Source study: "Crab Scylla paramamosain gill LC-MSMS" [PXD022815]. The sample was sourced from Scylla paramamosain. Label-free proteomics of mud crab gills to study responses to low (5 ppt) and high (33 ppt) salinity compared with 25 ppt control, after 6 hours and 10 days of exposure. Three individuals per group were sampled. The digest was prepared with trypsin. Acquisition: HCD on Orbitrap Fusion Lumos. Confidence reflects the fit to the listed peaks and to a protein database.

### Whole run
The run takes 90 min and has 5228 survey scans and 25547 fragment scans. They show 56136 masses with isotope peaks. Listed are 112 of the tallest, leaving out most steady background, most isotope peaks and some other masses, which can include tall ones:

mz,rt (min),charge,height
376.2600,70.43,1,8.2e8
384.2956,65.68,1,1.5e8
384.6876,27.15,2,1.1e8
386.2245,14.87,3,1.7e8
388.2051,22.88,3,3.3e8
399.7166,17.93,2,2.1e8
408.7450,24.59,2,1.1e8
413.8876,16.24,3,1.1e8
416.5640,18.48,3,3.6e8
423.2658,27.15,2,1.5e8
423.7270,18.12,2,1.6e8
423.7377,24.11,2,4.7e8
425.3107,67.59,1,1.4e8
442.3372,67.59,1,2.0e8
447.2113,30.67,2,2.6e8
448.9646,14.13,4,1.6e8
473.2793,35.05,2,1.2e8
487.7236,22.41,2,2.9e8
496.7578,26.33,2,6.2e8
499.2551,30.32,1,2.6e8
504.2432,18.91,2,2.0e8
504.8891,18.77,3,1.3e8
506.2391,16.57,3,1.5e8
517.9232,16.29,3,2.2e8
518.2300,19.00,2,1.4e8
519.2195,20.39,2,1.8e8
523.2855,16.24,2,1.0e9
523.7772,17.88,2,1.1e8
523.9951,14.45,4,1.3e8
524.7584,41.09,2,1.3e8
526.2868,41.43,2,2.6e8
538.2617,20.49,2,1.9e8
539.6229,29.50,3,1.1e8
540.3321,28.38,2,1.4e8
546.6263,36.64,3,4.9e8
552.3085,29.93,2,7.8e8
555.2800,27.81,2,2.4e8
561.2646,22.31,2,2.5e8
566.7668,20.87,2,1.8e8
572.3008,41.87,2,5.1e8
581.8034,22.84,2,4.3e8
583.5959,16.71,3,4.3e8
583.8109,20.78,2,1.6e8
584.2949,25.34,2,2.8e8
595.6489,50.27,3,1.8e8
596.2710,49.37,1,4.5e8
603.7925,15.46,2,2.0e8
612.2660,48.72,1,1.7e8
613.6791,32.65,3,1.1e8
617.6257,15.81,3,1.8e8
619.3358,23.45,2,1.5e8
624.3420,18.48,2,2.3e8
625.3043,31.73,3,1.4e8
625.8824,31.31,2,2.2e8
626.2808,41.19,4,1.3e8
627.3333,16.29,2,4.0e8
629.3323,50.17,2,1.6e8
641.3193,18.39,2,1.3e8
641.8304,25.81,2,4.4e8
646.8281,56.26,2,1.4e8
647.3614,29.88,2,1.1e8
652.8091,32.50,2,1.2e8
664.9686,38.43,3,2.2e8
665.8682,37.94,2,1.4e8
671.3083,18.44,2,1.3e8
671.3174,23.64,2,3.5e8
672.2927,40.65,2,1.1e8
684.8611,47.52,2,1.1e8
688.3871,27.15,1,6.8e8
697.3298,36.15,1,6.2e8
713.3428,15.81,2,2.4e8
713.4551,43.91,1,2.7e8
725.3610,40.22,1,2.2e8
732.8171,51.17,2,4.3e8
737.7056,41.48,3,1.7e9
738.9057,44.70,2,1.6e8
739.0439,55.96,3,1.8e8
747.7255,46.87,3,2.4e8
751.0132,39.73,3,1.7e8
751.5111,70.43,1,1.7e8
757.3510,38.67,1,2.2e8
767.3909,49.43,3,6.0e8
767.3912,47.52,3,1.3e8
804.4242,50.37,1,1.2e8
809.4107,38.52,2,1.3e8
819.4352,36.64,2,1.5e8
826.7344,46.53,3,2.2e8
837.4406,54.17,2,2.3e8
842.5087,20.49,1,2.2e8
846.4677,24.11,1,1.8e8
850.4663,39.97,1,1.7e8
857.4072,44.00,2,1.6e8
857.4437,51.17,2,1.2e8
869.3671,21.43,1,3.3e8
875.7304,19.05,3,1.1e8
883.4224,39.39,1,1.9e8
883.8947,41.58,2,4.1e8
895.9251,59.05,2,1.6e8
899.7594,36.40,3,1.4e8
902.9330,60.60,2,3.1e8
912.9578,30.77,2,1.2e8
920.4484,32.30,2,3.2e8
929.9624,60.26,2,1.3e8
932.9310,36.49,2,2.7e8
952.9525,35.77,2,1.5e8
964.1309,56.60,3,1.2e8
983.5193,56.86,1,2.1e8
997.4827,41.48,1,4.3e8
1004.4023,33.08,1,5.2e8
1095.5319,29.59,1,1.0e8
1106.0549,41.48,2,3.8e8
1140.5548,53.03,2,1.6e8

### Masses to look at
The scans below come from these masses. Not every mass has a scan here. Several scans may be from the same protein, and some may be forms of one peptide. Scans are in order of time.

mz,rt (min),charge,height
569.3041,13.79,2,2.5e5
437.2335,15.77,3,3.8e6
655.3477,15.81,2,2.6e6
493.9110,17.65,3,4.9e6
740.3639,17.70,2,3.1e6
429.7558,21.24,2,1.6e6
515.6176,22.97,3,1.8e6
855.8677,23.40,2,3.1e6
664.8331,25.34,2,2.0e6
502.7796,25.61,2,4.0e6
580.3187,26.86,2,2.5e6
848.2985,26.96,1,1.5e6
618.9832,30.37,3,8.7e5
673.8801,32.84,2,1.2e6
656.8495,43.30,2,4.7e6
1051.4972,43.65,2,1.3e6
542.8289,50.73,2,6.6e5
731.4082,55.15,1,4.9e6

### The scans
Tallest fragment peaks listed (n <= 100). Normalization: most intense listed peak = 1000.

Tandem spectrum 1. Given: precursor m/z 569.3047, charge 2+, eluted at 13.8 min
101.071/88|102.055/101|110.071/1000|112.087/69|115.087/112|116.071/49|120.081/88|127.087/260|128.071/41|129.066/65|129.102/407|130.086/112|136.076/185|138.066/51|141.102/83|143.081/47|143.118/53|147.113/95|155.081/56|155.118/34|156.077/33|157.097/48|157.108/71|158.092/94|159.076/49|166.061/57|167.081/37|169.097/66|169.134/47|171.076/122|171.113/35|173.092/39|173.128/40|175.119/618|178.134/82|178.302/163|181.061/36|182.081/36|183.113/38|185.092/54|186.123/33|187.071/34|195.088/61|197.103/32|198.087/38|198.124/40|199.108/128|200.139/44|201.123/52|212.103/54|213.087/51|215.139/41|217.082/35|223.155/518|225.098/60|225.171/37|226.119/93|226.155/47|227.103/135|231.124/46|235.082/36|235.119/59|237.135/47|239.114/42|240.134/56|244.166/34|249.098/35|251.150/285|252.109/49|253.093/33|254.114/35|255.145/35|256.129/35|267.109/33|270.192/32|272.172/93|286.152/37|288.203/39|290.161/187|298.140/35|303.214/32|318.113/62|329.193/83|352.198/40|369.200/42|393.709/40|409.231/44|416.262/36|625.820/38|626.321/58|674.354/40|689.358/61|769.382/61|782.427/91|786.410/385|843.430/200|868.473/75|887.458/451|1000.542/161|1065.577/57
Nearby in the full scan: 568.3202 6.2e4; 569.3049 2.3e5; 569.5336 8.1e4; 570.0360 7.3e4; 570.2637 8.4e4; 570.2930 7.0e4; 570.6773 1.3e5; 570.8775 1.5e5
Interpretation: HITPGSEQIR (prob. 99%)
From: Aconitate hydratase, mitochondrial (O3P69_003036, A0AAW0ULK6)
Assigned peaks: 101.071: Q immonium, 102.055: E immonium, 110.071: H immonium, 112.087: R-NH3 immonium, 157.108: y1-H2O, 158.092: y1-NH3, 175.119: y1, 223.155: a2, 251.150: b2, 256.129: int TPG, 270.192: y2-H2O, 288.203: y2, 352.198: b3, 393.709: y7++, 416.262: y3, 689.358: y6, 769.382: y7-NH3, 786.410: y7, 887.458: y8, 1000.542: y9

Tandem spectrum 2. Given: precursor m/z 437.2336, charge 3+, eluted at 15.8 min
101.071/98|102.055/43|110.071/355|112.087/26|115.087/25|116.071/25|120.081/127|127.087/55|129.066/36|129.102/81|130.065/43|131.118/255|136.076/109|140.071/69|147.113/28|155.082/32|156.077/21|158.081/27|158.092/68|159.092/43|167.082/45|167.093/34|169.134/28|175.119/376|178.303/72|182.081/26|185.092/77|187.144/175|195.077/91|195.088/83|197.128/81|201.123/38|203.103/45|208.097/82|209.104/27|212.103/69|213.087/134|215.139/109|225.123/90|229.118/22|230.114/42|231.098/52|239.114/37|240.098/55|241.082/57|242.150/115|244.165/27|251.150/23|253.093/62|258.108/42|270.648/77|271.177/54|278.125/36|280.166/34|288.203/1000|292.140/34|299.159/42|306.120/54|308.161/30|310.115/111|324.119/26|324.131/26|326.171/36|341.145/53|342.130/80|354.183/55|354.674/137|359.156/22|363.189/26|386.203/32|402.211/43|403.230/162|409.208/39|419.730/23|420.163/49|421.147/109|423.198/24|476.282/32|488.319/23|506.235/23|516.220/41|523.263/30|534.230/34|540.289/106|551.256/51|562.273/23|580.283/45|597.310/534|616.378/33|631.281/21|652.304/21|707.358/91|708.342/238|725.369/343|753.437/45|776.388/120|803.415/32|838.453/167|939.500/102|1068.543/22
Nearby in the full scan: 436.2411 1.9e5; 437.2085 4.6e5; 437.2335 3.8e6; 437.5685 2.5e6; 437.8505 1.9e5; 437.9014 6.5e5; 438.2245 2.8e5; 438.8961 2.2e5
Interpretation: LQETLQGHDLR (prob. 99%)
From: Actin-related protein 2/3 complex subunit (O3P69_004997, A0AAW0UEP1)
Assigned peaks: 101.071: Q immonium, 102.055: E immonium, 110.071: H immonium, 112.087: R-NH3 immonium, 158.092: y1-NH3, 167.093: int GH-CO, 175.119: y1, 187.144: int TL-CO, 195.088: int GH, 197.128: int TL-H2O, 201.123: int DL-CO, 203.103: int ET-CO, 213.087: int ET-H2O, 215.139: int TL, 225.123: b2-NH3, 229.118: int DL, 230.114: int QE-CO, 231.098: int ET, 240.098: int QE-H2O, 242.150: b2, 253.093: int HD, 258.108: int QE, 270.648: y4++, 271.177: y2-NH3, 288.203: y2, 299.159: y5++, 310.115: int GHD, 341.145: int QET-H2O, 354.183: y6-H2O++, 354.674: y6-NH3++, 359.156: int QET, 363.189: y6++, 386.203: y3-NH3, 403.230: y3, 419.730: y7++, 423.198: int GHDL, 523.263: y4-NH3, 540.289: y4, 580.283: y5-NH3, 597.310: y5, 707.358: y6-H2O, 708.342: y6-NH3, 725.369: y6, 838.453: y7, 939.500: y8, 1068.543: y9

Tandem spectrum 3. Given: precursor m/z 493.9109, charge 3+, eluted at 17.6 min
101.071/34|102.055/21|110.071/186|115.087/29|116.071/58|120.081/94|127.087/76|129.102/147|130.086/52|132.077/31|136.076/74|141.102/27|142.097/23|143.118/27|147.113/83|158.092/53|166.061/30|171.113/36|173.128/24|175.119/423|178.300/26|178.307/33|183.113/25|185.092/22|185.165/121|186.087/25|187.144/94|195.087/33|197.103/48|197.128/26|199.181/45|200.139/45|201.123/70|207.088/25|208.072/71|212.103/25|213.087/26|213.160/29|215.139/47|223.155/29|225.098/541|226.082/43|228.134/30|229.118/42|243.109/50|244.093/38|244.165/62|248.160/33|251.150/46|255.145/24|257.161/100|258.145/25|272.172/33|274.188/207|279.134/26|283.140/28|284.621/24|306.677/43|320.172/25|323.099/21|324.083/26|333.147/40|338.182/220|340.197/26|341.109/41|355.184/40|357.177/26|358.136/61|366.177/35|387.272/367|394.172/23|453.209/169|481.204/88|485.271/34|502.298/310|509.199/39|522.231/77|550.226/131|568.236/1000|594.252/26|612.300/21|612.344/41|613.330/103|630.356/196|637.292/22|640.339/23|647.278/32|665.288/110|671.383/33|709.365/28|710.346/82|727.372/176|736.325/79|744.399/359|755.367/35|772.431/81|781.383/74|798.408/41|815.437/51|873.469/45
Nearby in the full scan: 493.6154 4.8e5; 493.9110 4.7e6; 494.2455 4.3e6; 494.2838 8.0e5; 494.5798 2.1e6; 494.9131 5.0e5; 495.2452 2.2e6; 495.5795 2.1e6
Interpretation: SHLDDPANQDIVR (prob. 99%)
From: Aconitate hydratase, mitochondrial (O3P69_003036, A0AAW0ULK6)
Assigned peaks: 101.071: Q immonium, 110.071: H immonium, 158.092: y1-NH3, 175.119: y1, 185.092: int DP-CO, 185.165: int IV-CO, 186.087: int AN, 197.103: a2, 201.123: int LD-CO, 207.088: b2-H2O, 213.087: int DP, 213.160: int IV, 223.155: int HL-CO, 225.098: b2, 229.118: int LD, 243.109: int NQ, 244.093: int QD, 251.150: int HL, 257.161: y2-NH3, 274.188: y2, 283.140: int PAN, 284.621: b5++, 306.677: y5-H2O++, 320.172: b3-H2O, 333.147: b6++, 338.182: b3, 357.177: int QDI, 358.136: int NQD, 366.177: int HLD, 387.272: y3, 453.209: b4, 481.204: b9-NH3++, 485.271: y4-NH3, 502.298: y4, 550.226: b5-H2O, 568.236: b5, 612.344: y5-H2O, 613.330: y5-NH3, 630.356: y5, 637.292: a6, 647.278: b6-H2O, 665.288: b6, 727.372: y6-NH3, 736.325: b7, 744.399: y6, 798.408: y7-NH3, 815.437: y7

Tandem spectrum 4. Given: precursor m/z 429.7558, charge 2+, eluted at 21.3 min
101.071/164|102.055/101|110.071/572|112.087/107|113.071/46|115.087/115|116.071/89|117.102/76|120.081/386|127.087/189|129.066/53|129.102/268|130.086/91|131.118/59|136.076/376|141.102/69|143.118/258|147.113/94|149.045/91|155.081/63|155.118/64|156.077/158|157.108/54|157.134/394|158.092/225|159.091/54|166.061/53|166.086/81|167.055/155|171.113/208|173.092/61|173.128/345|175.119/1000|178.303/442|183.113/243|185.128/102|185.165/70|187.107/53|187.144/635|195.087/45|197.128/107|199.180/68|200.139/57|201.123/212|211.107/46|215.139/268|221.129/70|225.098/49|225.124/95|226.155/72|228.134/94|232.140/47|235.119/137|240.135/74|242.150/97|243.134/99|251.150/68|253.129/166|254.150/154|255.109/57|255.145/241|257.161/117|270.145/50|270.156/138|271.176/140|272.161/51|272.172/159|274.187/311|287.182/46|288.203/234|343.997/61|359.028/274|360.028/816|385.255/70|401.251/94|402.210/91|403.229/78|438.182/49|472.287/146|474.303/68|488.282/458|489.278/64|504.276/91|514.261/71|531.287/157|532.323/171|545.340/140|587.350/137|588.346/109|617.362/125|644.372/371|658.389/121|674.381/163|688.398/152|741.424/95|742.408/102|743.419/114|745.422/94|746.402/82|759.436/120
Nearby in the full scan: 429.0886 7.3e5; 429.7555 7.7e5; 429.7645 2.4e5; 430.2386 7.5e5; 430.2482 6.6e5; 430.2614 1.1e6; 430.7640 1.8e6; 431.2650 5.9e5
Interpretation: ISAVEALR (prob. 98%)
From: cyclin-dependent kinase (O3P69_015350, A0AAW0T5W9)
Assigned peaks: 102.055: E immonium, 112.087: R-NH3 immonium, 157.108: y1-H2O, 158.092: y1-NH3, 173.128: a2, 175.119: y1, 183.113: b2-H2O, 201.123: b2, 254.150: b3-H2O, 271.176: y2-NH3, 272.161: b3, 288.203: y2, 488.282: y4, 587.350: y5, 658.389: y6, 745.422: y7

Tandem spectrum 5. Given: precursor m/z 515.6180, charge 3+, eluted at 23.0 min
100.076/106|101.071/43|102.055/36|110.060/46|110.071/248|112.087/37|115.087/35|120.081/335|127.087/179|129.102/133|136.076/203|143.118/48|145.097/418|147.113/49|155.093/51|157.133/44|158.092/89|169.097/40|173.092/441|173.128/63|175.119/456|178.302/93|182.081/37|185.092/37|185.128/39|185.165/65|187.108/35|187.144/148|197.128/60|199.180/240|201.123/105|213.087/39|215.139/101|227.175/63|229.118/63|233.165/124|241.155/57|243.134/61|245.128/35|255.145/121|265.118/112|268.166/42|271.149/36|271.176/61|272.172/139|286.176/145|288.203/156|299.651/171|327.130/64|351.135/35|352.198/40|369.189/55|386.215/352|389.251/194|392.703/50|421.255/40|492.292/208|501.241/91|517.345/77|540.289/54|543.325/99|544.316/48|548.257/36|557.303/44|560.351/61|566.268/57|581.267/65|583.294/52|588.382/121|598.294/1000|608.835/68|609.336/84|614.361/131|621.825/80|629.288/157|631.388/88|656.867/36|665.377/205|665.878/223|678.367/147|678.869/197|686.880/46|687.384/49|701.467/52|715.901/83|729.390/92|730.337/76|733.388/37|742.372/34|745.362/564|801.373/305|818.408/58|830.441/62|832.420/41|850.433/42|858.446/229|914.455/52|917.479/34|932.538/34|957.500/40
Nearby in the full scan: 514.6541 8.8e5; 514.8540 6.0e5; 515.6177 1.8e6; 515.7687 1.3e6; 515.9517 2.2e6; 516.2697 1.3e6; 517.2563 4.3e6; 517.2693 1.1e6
Interpretation: ATIERDDIAK(carb)TLR (prob. 90%)
From: Aconitate hydratase, mitochondrial (O3P69_003036, A0AAW0ULK6)
Assigned peaks: 102.055: E immonium, 112.087: R-NH3 immonium, 145.097: a2, 158.092: y1-NH3, 173.092: b2, 175.119: y1, 268.166: b3-H2O, 271.176: y2-NH3, 286.176: b3, 288.203: y2, 389.251: y3, 543.325: y4-NH3, 557.303: y9-NH3++, 560.351: y4, 614.361: y5-NH3, 621.825: y10-NH3++, 631.388: y5, 678.367: y11-NH3++, 678.869: y11-NH3++ isotope, 686.880: y11++, 687.384: y11++ isotope, 801.373: b7, 914.455: b8, 957.500: y8-NH3

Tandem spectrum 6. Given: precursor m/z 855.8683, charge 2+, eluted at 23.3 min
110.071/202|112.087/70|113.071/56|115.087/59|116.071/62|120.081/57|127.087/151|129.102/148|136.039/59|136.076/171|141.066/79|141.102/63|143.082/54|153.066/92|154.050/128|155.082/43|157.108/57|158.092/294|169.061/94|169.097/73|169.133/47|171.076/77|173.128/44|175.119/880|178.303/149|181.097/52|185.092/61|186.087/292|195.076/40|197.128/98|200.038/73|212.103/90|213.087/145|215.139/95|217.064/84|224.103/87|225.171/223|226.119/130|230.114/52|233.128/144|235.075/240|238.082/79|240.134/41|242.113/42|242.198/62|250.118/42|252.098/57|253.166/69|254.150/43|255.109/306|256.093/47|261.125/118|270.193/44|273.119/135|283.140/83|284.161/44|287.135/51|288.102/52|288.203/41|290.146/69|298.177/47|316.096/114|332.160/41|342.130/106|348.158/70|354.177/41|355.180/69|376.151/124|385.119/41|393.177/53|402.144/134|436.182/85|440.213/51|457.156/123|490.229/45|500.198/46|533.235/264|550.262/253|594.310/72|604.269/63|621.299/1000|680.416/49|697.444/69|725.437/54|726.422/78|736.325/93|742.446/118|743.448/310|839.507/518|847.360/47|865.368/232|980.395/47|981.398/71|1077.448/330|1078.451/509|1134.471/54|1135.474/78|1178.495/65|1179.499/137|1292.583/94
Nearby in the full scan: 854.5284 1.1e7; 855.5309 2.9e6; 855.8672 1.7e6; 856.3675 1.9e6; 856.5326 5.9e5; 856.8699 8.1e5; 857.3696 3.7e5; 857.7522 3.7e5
Interpretation: NASM(ox)LTPDEDAPYDR (prob. 99%)
From: Aconitate hydratase, mitochondrial (O3P69_003036, A0AAW0ULK6)
Assigned peaks: 112.087: R-NH3 immonium, 136.076: Y immonium, 157.108: y1-H2O, 158.092: a2, 169.061: b2-NH3, 175.119: y1, 186.087: b2, 255.109: b3-H2O, 256.093: b3-NH3, 273.119: b3, 290.146: y2, 332.160: int APY, 342.130: int PDE, 348.158: int SM(ox)L, 376.151: int PYD, 402.144: b4-H2O, 436.182: y3-NH3, 457.156: int PDED, 533.235: b5, 550.262: y4, 604.269: y5-NH3, 621.299: y5, 736.325: y6, 847.360: prec-NH3++, 865.368: y7, 980.395: y8, 1077.448: y9, 1178.495: y10

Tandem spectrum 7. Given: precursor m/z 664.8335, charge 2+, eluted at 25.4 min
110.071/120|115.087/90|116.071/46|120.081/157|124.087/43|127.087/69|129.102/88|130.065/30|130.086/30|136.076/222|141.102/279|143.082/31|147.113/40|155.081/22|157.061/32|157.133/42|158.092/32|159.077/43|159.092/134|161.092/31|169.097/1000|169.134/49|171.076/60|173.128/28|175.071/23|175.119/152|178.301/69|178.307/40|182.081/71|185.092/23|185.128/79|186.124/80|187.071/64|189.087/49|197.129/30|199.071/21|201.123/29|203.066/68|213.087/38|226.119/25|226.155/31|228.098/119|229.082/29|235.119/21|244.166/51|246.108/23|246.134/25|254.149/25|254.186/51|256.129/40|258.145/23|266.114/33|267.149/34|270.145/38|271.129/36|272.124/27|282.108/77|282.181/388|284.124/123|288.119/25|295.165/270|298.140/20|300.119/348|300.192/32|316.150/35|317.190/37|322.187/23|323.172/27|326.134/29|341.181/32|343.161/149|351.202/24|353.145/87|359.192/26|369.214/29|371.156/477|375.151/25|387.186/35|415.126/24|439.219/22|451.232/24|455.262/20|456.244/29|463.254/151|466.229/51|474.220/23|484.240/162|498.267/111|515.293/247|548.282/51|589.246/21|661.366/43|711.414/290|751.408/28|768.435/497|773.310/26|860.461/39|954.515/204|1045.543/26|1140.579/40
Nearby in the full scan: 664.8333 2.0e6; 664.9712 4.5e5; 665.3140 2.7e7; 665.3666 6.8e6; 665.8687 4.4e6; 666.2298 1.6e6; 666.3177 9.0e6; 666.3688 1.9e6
Interpretation: STGEWGPVPATAR (prob. 99%)
From: Aconitate hydratase, mitochondrial (O3P69_003036, A0AAW0ULK6)
Assigned peaks: 158.092: y1-NH3, 159.092: W immonium, 161.092: a2, 171.076: b2-H2O, 175.119: y1, 189.087: b2, 228.098: b3-H2O, 246.108: b3, 254.149: int GPV, 270.145: int PAT, 288.119: int TGE, 341.181: int PATA, 351.202: int GPVP, 369.214: int VPAT, 375.151: b4, 498.267: y5-NH3, 515.293: y5, 711.414: y7, 751.408: y8-NH3, 768.435: y8, 954.515: y9, 1140.579: y11

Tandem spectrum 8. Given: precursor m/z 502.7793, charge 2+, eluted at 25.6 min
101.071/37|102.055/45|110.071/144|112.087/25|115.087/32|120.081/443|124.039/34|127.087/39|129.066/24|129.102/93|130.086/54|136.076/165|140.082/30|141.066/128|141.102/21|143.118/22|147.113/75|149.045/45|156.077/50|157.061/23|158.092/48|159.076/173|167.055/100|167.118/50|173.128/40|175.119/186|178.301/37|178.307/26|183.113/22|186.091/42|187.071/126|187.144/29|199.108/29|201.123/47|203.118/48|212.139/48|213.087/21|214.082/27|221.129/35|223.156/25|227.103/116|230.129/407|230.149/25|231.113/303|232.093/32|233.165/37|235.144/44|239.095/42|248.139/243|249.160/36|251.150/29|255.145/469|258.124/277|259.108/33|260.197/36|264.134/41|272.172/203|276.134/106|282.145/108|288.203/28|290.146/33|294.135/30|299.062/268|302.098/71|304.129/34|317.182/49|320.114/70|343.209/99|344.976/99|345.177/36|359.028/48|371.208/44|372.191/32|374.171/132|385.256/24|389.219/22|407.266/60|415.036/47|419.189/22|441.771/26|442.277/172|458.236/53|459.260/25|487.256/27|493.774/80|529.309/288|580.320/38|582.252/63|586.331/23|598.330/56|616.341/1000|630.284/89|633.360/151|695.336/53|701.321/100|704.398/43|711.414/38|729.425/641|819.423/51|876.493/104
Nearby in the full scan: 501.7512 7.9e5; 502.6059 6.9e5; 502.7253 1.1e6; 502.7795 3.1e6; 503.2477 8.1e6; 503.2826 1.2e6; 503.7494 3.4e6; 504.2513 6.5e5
Interpretation: QFISSGLPR (prob. 99%)
From: Aconitate hydratase, mitochondrial (O3P69_003036, A0AAW0ULK6)
Assigned peaks: 101.071: a1, 112.087: R-NH3 immonium, 120.081: F immonium, 158.092: y1-NH3, 173.128: int IS-CO, 175.119: y1, 183.113: int IS-H2O, 201.123: int IS, 214.082: int SSG-H2O, 232.093: int SSG, 248.139: a2, 255.145: y2-NH3, 258.124: b2-H2O, 259.108: b2-NH3, 272.172: y2, 276.134: b2, 345.177: int ISSG, 371.208: b3-H2O, 372.191: b3-NH3, 385.256: y3, 389.219: b3, 442.277: y4, 458.236: b4-H2O, 493.774: prec-H2O++, 529.309: y5, 598.330: y6-H2O, 616.341: y6, 711.414: y7-H2O, 729.425: y7, 876.493: y8

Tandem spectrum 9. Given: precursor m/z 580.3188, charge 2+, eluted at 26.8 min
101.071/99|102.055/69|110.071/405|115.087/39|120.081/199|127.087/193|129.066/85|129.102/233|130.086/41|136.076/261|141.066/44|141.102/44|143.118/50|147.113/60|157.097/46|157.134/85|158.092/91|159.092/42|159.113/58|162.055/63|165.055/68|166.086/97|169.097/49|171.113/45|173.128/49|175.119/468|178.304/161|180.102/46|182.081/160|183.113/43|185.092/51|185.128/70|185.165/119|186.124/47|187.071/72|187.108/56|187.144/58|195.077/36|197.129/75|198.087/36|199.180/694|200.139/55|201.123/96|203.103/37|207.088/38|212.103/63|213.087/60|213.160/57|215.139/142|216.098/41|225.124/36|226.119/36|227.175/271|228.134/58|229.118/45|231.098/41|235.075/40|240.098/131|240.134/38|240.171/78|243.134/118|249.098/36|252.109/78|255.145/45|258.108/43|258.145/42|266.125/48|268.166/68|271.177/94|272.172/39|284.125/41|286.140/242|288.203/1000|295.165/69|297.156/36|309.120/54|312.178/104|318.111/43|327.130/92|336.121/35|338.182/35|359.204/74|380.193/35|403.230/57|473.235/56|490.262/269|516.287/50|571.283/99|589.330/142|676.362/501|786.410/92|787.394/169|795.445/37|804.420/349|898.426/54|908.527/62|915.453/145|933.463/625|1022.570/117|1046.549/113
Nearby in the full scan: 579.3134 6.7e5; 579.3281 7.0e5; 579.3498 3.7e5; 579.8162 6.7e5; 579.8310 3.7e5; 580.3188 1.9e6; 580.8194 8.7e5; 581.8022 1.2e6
Interpretation: LLEQSVSDLR (prob. 99%)
From: Actin-related protein 2/3 complex subunit (O3P69_004997, A0AAW0UEP1)
Assigned peaks: 101.071: Q immonium, 102.055: E immonium, 158.092: y1-NH3, 159.113: int SV-CO, 169.097: int SV-H2O, 175.119: y1, 187.108: int SV, 198.087: int QS-H2O, 199.180: a2, 201.123: int DL-CO, 215.139: int LE-CO, 216.098: int QS, 225.124: int LE-H2O, 227.175: b2, 229.118: int DL, 240.098: int EQ-H2O, 243.134: int LE, 258.108: int EQ, 271.177: y2-NH3, 288.203: y2, 295.165: y5++, 403.230: y3, 473.235: y4-NH3, 490.262: y4, 589.330: y5, 676.362: y6, 786.410: y7-H2O, 787.394: y7-NH3, 804.420: y7, 915.453: y8-H2O, 933.463: y8, 1046.549: y9

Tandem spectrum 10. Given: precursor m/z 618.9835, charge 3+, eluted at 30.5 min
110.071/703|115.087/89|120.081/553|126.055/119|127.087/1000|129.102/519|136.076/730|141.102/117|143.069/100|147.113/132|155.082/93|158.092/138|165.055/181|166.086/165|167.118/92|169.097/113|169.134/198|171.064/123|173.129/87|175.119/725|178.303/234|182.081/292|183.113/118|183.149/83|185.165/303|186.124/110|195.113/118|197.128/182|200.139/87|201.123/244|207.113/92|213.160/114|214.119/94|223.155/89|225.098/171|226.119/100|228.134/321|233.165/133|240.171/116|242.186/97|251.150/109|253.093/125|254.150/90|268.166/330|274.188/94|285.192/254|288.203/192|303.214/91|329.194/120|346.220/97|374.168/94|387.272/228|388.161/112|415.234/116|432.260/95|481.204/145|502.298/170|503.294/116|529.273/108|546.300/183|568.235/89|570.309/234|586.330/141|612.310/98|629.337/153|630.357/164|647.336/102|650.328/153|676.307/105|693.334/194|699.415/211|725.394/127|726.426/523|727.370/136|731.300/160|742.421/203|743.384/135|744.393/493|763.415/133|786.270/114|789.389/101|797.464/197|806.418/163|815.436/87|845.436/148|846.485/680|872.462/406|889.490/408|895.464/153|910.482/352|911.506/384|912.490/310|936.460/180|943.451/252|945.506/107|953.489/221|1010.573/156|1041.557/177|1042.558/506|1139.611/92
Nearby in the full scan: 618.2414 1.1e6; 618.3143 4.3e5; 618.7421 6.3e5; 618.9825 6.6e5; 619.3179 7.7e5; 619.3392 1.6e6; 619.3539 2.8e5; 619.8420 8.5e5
Relative to scan 3, this peptide measures about 375.22 Da heavier. Recurring here: that scan's y1, y2, y3, y4, y5, y6 and y7. Moved by the same mass: that scan's b5 to 943.451 (b8 here).
Interpretation: VLYSHLDDPANQDIVR (prob. 99%)
From: Aconitate hydratase, mitochondrial (O3P69_003036, A0AAW0ULK6)
Assigned peaks: 110.071: H immonium, 136.076: Y immonium, 158.092: y1-NH3, 175.119: y1, 185.165: a2, 213.160: b2, 274.188: y2, 387.272: y3, 388.161: int YSH, 481.204: int HLDD, 502.298: y4, 630.357: y5, 727.370: y6-NH3, 744.393: y6, 815.436: y7, 895.464: y8-NH3, 912.490: y8, 943.451: b8

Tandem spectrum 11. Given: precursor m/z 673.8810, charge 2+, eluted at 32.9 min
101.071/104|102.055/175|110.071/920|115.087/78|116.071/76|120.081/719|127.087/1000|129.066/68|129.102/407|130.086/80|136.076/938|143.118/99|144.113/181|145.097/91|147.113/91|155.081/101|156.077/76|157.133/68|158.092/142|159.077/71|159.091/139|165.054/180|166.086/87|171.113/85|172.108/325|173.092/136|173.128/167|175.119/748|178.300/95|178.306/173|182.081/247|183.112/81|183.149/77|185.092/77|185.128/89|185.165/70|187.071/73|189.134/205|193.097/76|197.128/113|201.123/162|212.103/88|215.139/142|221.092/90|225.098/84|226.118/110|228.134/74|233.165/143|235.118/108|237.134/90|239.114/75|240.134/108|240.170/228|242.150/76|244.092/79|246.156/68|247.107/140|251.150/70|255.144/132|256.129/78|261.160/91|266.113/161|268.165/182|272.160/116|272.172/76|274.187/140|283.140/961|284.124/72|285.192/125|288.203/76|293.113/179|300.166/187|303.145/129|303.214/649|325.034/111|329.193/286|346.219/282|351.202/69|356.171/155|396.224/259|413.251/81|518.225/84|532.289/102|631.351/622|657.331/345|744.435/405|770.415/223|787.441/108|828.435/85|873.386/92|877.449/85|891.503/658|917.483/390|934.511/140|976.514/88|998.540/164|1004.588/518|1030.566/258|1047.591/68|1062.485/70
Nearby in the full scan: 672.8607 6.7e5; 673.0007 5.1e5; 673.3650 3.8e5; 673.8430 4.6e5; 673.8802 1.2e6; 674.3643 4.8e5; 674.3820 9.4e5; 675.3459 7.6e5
Interpretation: KNGISYKGQVPR (prob. 60%); else another sequence or form (prob. 40%)
From: Protein fem-1 homolog B (O3P69_004487, A0A6M4AVK1), if the peptide is right
Assigned peaks: 101.071: Q immonium, 136.076: Y immonium, 158.092: y1-NH3, 175.119: y1, 226.118: b2-NH3, 255.144: y2-NH3, 272.172: y2, 283.140: b3-NH3, 300.166: b3, 396.224: b7++, 413.251: b4, 917.483: y8-NH3, 934.511: y8, 976.514: b9, 1030.566: y9-NH3, 1047.591: y9

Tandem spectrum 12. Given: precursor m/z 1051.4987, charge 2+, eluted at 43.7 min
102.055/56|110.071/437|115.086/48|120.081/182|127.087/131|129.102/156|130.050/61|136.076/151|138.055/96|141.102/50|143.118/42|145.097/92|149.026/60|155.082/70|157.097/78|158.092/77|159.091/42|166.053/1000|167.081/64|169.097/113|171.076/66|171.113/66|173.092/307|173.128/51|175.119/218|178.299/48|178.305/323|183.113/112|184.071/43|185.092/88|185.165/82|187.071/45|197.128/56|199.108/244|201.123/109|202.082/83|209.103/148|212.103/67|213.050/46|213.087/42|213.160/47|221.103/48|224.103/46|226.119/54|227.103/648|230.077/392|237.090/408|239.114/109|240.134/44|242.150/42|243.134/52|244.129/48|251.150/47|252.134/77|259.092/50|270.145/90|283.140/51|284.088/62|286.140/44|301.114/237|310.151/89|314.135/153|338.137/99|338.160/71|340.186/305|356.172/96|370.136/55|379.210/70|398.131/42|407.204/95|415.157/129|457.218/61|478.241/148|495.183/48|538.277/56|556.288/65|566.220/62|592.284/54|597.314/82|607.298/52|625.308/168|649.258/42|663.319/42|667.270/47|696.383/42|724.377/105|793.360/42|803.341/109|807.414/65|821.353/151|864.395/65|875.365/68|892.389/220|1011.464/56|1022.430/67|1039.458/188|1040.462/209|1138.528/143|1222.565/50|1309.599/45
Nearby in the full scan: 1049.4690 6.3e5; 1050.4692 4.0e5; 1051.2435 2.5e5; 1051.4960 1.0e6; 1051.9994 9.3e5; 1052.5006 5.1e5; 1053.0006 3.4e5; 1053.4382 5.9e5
Interpretation: NDANPATHAFVTSPELVTAM(ox) (prob. 99%)
From: Aconitate hydratase, mitochondrial (O3P69_003036, A0AAW0ULK6)
Assigned peaks: 102.055: E immonium, 110.071: H immonium, 120.081: F immonium, 166.053: y1, 173.092: y2-CH4SO, 202.082: a2, 213.050: b2-NH3, 230.077: b2, 237.090: y2, 252.134: int PAT-H2O, 270.145: int PAT, 283.140: int ANP, 284.088: b3-NH3, 286.140: int TSP, 301.114: b3, 310.151: int ATH, 314.135: int SPE, 338.137: y3, 340.186: int PEL, 356.172: int HAF, 398.131: b4-NH3, 407.204: int PATH, 415.157: b4, 457.218: int THAF, 478.241: int PATHA, 495.183: b5-NH3, 566.220: b6-NH3, 625.308: int PATHAF, 667.270: b7-NH3, 793.360: a8, 803.341: b8-H2O, 821.353: b8, 864.395: a9, 875.365: b9-NH3, 892.389: b9, 1011.464: a10, 1022.430: b10-NH3, 1039.458: b10, 1040.462: b10 isotope, 1138.528: b11

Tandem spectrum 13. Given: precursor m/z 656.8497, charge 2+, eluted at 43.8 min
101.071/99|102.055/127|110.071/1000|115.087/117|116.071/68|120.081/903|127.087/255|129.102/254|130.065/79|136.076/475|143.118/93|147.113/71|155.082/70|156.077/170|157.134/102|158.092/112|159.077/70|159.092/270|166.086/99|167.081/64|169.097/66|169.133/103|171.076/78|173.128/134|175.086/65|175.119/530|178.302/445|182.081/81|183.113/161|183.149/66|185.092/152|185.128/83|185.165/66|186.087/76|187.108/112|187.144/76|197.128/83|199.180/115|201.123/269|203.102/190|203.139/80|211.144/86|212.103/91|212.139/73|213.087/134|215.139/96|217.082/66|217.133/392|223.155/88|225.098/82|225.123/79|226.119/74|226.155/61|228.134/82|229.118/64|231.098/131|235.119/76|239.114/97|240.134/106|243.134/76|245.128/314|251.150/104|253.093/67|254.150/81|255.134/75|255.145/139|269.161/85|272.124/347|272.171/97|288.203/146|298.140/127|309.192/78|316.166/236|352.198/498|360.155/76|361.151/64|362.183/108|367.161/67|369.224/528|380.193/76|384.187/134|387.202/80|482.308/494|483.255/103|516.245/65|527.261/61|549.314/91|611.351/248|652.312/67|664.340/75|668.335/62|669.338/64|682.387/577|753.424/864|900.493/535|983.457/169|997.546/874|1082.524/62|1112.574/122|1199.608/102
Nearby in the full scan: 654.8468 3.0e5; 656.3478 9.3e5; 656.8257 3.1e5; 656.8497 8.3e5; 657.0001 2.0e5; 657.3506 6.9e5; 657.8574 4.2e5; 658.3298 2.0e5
Interpretation: LSDPFAAELPPR (prob. 99%)
From: Aconitate hydratase, mitochondrial (O3P69_003036, A0AAW0ULK6)
Assigned peaks: 102.055: E immonium, 120.081: F immonium, 158.092: y1-NH3, 173.128: a2, 175.119: y1, 183.113: b2-H2O, 183.149: int LP-CO, 185.092: int DP-CO, 201.123: b2, 211.144: int LP, 213.087: int DP, 215.139: int EL-CO, 217.133: int PF-CO, 225.123: int EL-H2O, 243.134: int EL, 245.128: int PF, 255.145: y2-NH3, 272.124: int AAE, 272.171: y2, 298.140: b3-H2O, 316.166: int PFA, 352.198: y3-NH3, 360.155: int DPF, 369.224: y3, 387.202: int PFAA, 482.308: y4, 516.245: int PFAAE, 611.351: y5, 682.387: y6, 753.424: y7, 900.493: y8, 997.546: y9, 1112.574: y10, 1199.608: y11

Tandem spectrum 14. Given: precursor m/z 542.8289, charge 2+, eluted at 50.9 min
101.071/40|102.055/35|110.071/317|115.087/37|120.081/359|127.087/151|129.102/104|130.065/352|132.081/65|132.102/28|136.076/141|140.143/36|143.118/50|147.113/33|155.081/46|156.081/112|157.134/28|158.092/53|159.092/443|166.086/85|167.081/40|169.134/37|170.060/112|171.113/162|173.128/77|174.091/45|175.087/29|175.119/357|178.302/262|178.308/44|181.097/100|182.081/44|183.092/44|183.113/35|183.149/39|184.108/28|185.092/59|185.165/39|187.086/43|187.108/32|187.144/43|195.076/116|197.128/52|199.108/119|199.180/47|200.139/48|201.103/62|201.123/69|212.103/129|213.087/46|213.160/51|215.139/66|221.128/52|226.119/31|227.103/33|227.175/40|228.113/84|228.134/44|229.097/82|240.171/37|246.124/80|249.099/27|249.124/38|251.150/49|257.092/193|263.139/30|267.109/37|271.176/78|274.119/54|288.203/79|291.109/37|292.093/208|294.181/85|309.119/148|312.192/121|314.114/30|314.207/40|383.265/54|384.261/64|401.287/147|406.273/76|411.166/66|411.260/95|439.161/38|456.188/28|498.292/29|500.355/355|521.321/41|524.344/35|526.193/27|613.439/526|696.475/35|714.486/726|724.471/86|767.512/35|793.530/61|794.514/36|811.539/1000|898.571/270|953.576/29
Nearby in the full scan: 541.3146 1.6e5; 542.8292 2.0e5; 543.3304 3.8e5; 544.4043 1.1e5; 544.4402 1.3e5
Interpretation: WSPTLVLLR (prob. 99%)
From: Actin-related protein 2/3 complex subunit (O3P69_004997, A0AAW0UEP1)
Assigned peaks: 158.092: y1-NH3, 159.092: W immonium, 167.081: int SP-H2O, 171.113: int PT-CO, 175.119: y1, 181.097: int PT-H2O, 185.092: int SP, 185.165: int LV-CO, 187.144: int TL-CO, 197.128: int TL-H2O, 199.108: int PT, 199.180: int LL-CO, 213.160: int LV, 215.139: int TL, 227.175: int LL, 246.124: a2, 271.176: y2-NH3, 274.119: b2, 288.203: y2, 294.181: int PTL-H2O, 312.192: int PTL, 314.207: int TLV, 384.261: y3-NH3, 401.287: y3, 406.273: y7++, 411.260: int PTLV, 500.355: y4, 524.344: int PTLVL, 613.439: y5, 696.475: y6-H2O, 714.486: y6, 793.530: y7-H2O, 794.514: y7-NH3, 811.539: y7, 898.571: y8

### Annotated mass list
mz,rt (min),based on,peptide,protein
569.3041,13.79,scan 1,HITPGSEQIR,"Aconitate hydratase, mitochondrial (A0AAW0ULK6)"
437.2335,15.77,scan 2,LQETLQGHDLR,Actin-related protein 2/3 complex subunit (A0AAW0UEP1)
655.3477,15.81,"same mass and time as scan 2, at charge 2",LQETLQGHDLR,Actin-related protein 2/3 complex subunit (A0AAW0UEP1)
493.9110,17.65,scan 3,SHLDDPANQDIVR,"Aconitate hydratase, mitochondrial (A0AAW0ULK6)"
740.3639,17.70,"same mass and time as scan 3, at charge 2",SHLDDPANQDIVR,"Aconitate hydratase, mitochondrial (A0AAW0ULK6)"
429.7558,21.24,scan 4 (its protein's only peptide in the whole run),ISAVEALR,cyclin-dependent kinase (A0AAW0T5W9) (rests on one peptide)
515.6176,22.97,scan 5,ATIERDDIAK(carb)TLR,"Aconitate hydratase, mitochondrial (A0AAW0ULK6)"
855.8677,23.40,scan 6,NASM(ox)LTPDEDAPYDR,"Aconitate hydratase, mitochondrial (A0AAW0ULK6)"
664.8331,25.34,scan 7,STGEWGPVPATAR,"Aconitate hydratase, mitochondrial (A0AAW0ULK6)"
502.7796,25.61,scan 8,QFISSGLPR,"Aconitate hydratase, mitochondrial (A0AAW0ULK6)"
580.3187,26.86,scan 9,LLEQSVSDLR,Actin-related protein 2/3 complex subunit (A0AAW0UEP1)
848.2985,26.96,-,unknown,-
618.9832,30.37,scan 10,VLYSHLDDPANQDIVR,"Aconitate hydratase, mitochondrial (A0AAW0ULK6)"
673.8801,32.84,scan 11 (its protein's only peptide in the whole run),KNGISYKGQVPR (uncertain),"Protein fem-1 homolog B (A0A6M4AVK1), if the peptide is right (rests on one peptide)"
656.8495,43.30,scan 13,LSDPFAAELPPR,"Aconitate hydratase, mitochondrial (A0AAW0ULK6)"
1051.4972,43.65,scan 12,NDANPATHAFVTSPELVTAM(ox),"Aconitate hydratase, mitochondrial (A0AAW0ULK6)"
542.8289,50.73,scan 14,WSPTLVLLR,Actin-related protein 2/3 complex subunit (A0AAW0UEP1)
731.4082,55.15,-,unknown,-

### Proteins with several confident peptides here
- Scans 1, 3, 5, 6, 7, 8, 10, 12 and 13: 9 peptides of Aconitate hydratase, mitochondrial (O3P69_003036, A0AAW0ULK6). These scans cover residues 36-51, 76-84, 289-303, 382-404, 447-466, 491-502 and 603-615 of its 748 residues.
- Scans 2, 9 and 14: 3 peptides of Actin-related protein 2/3 complex subunit (O3P69_004997, A0AAW0UEP1). These scans cover residues 45-55, 88-96 and 362-371 of its 373 residues.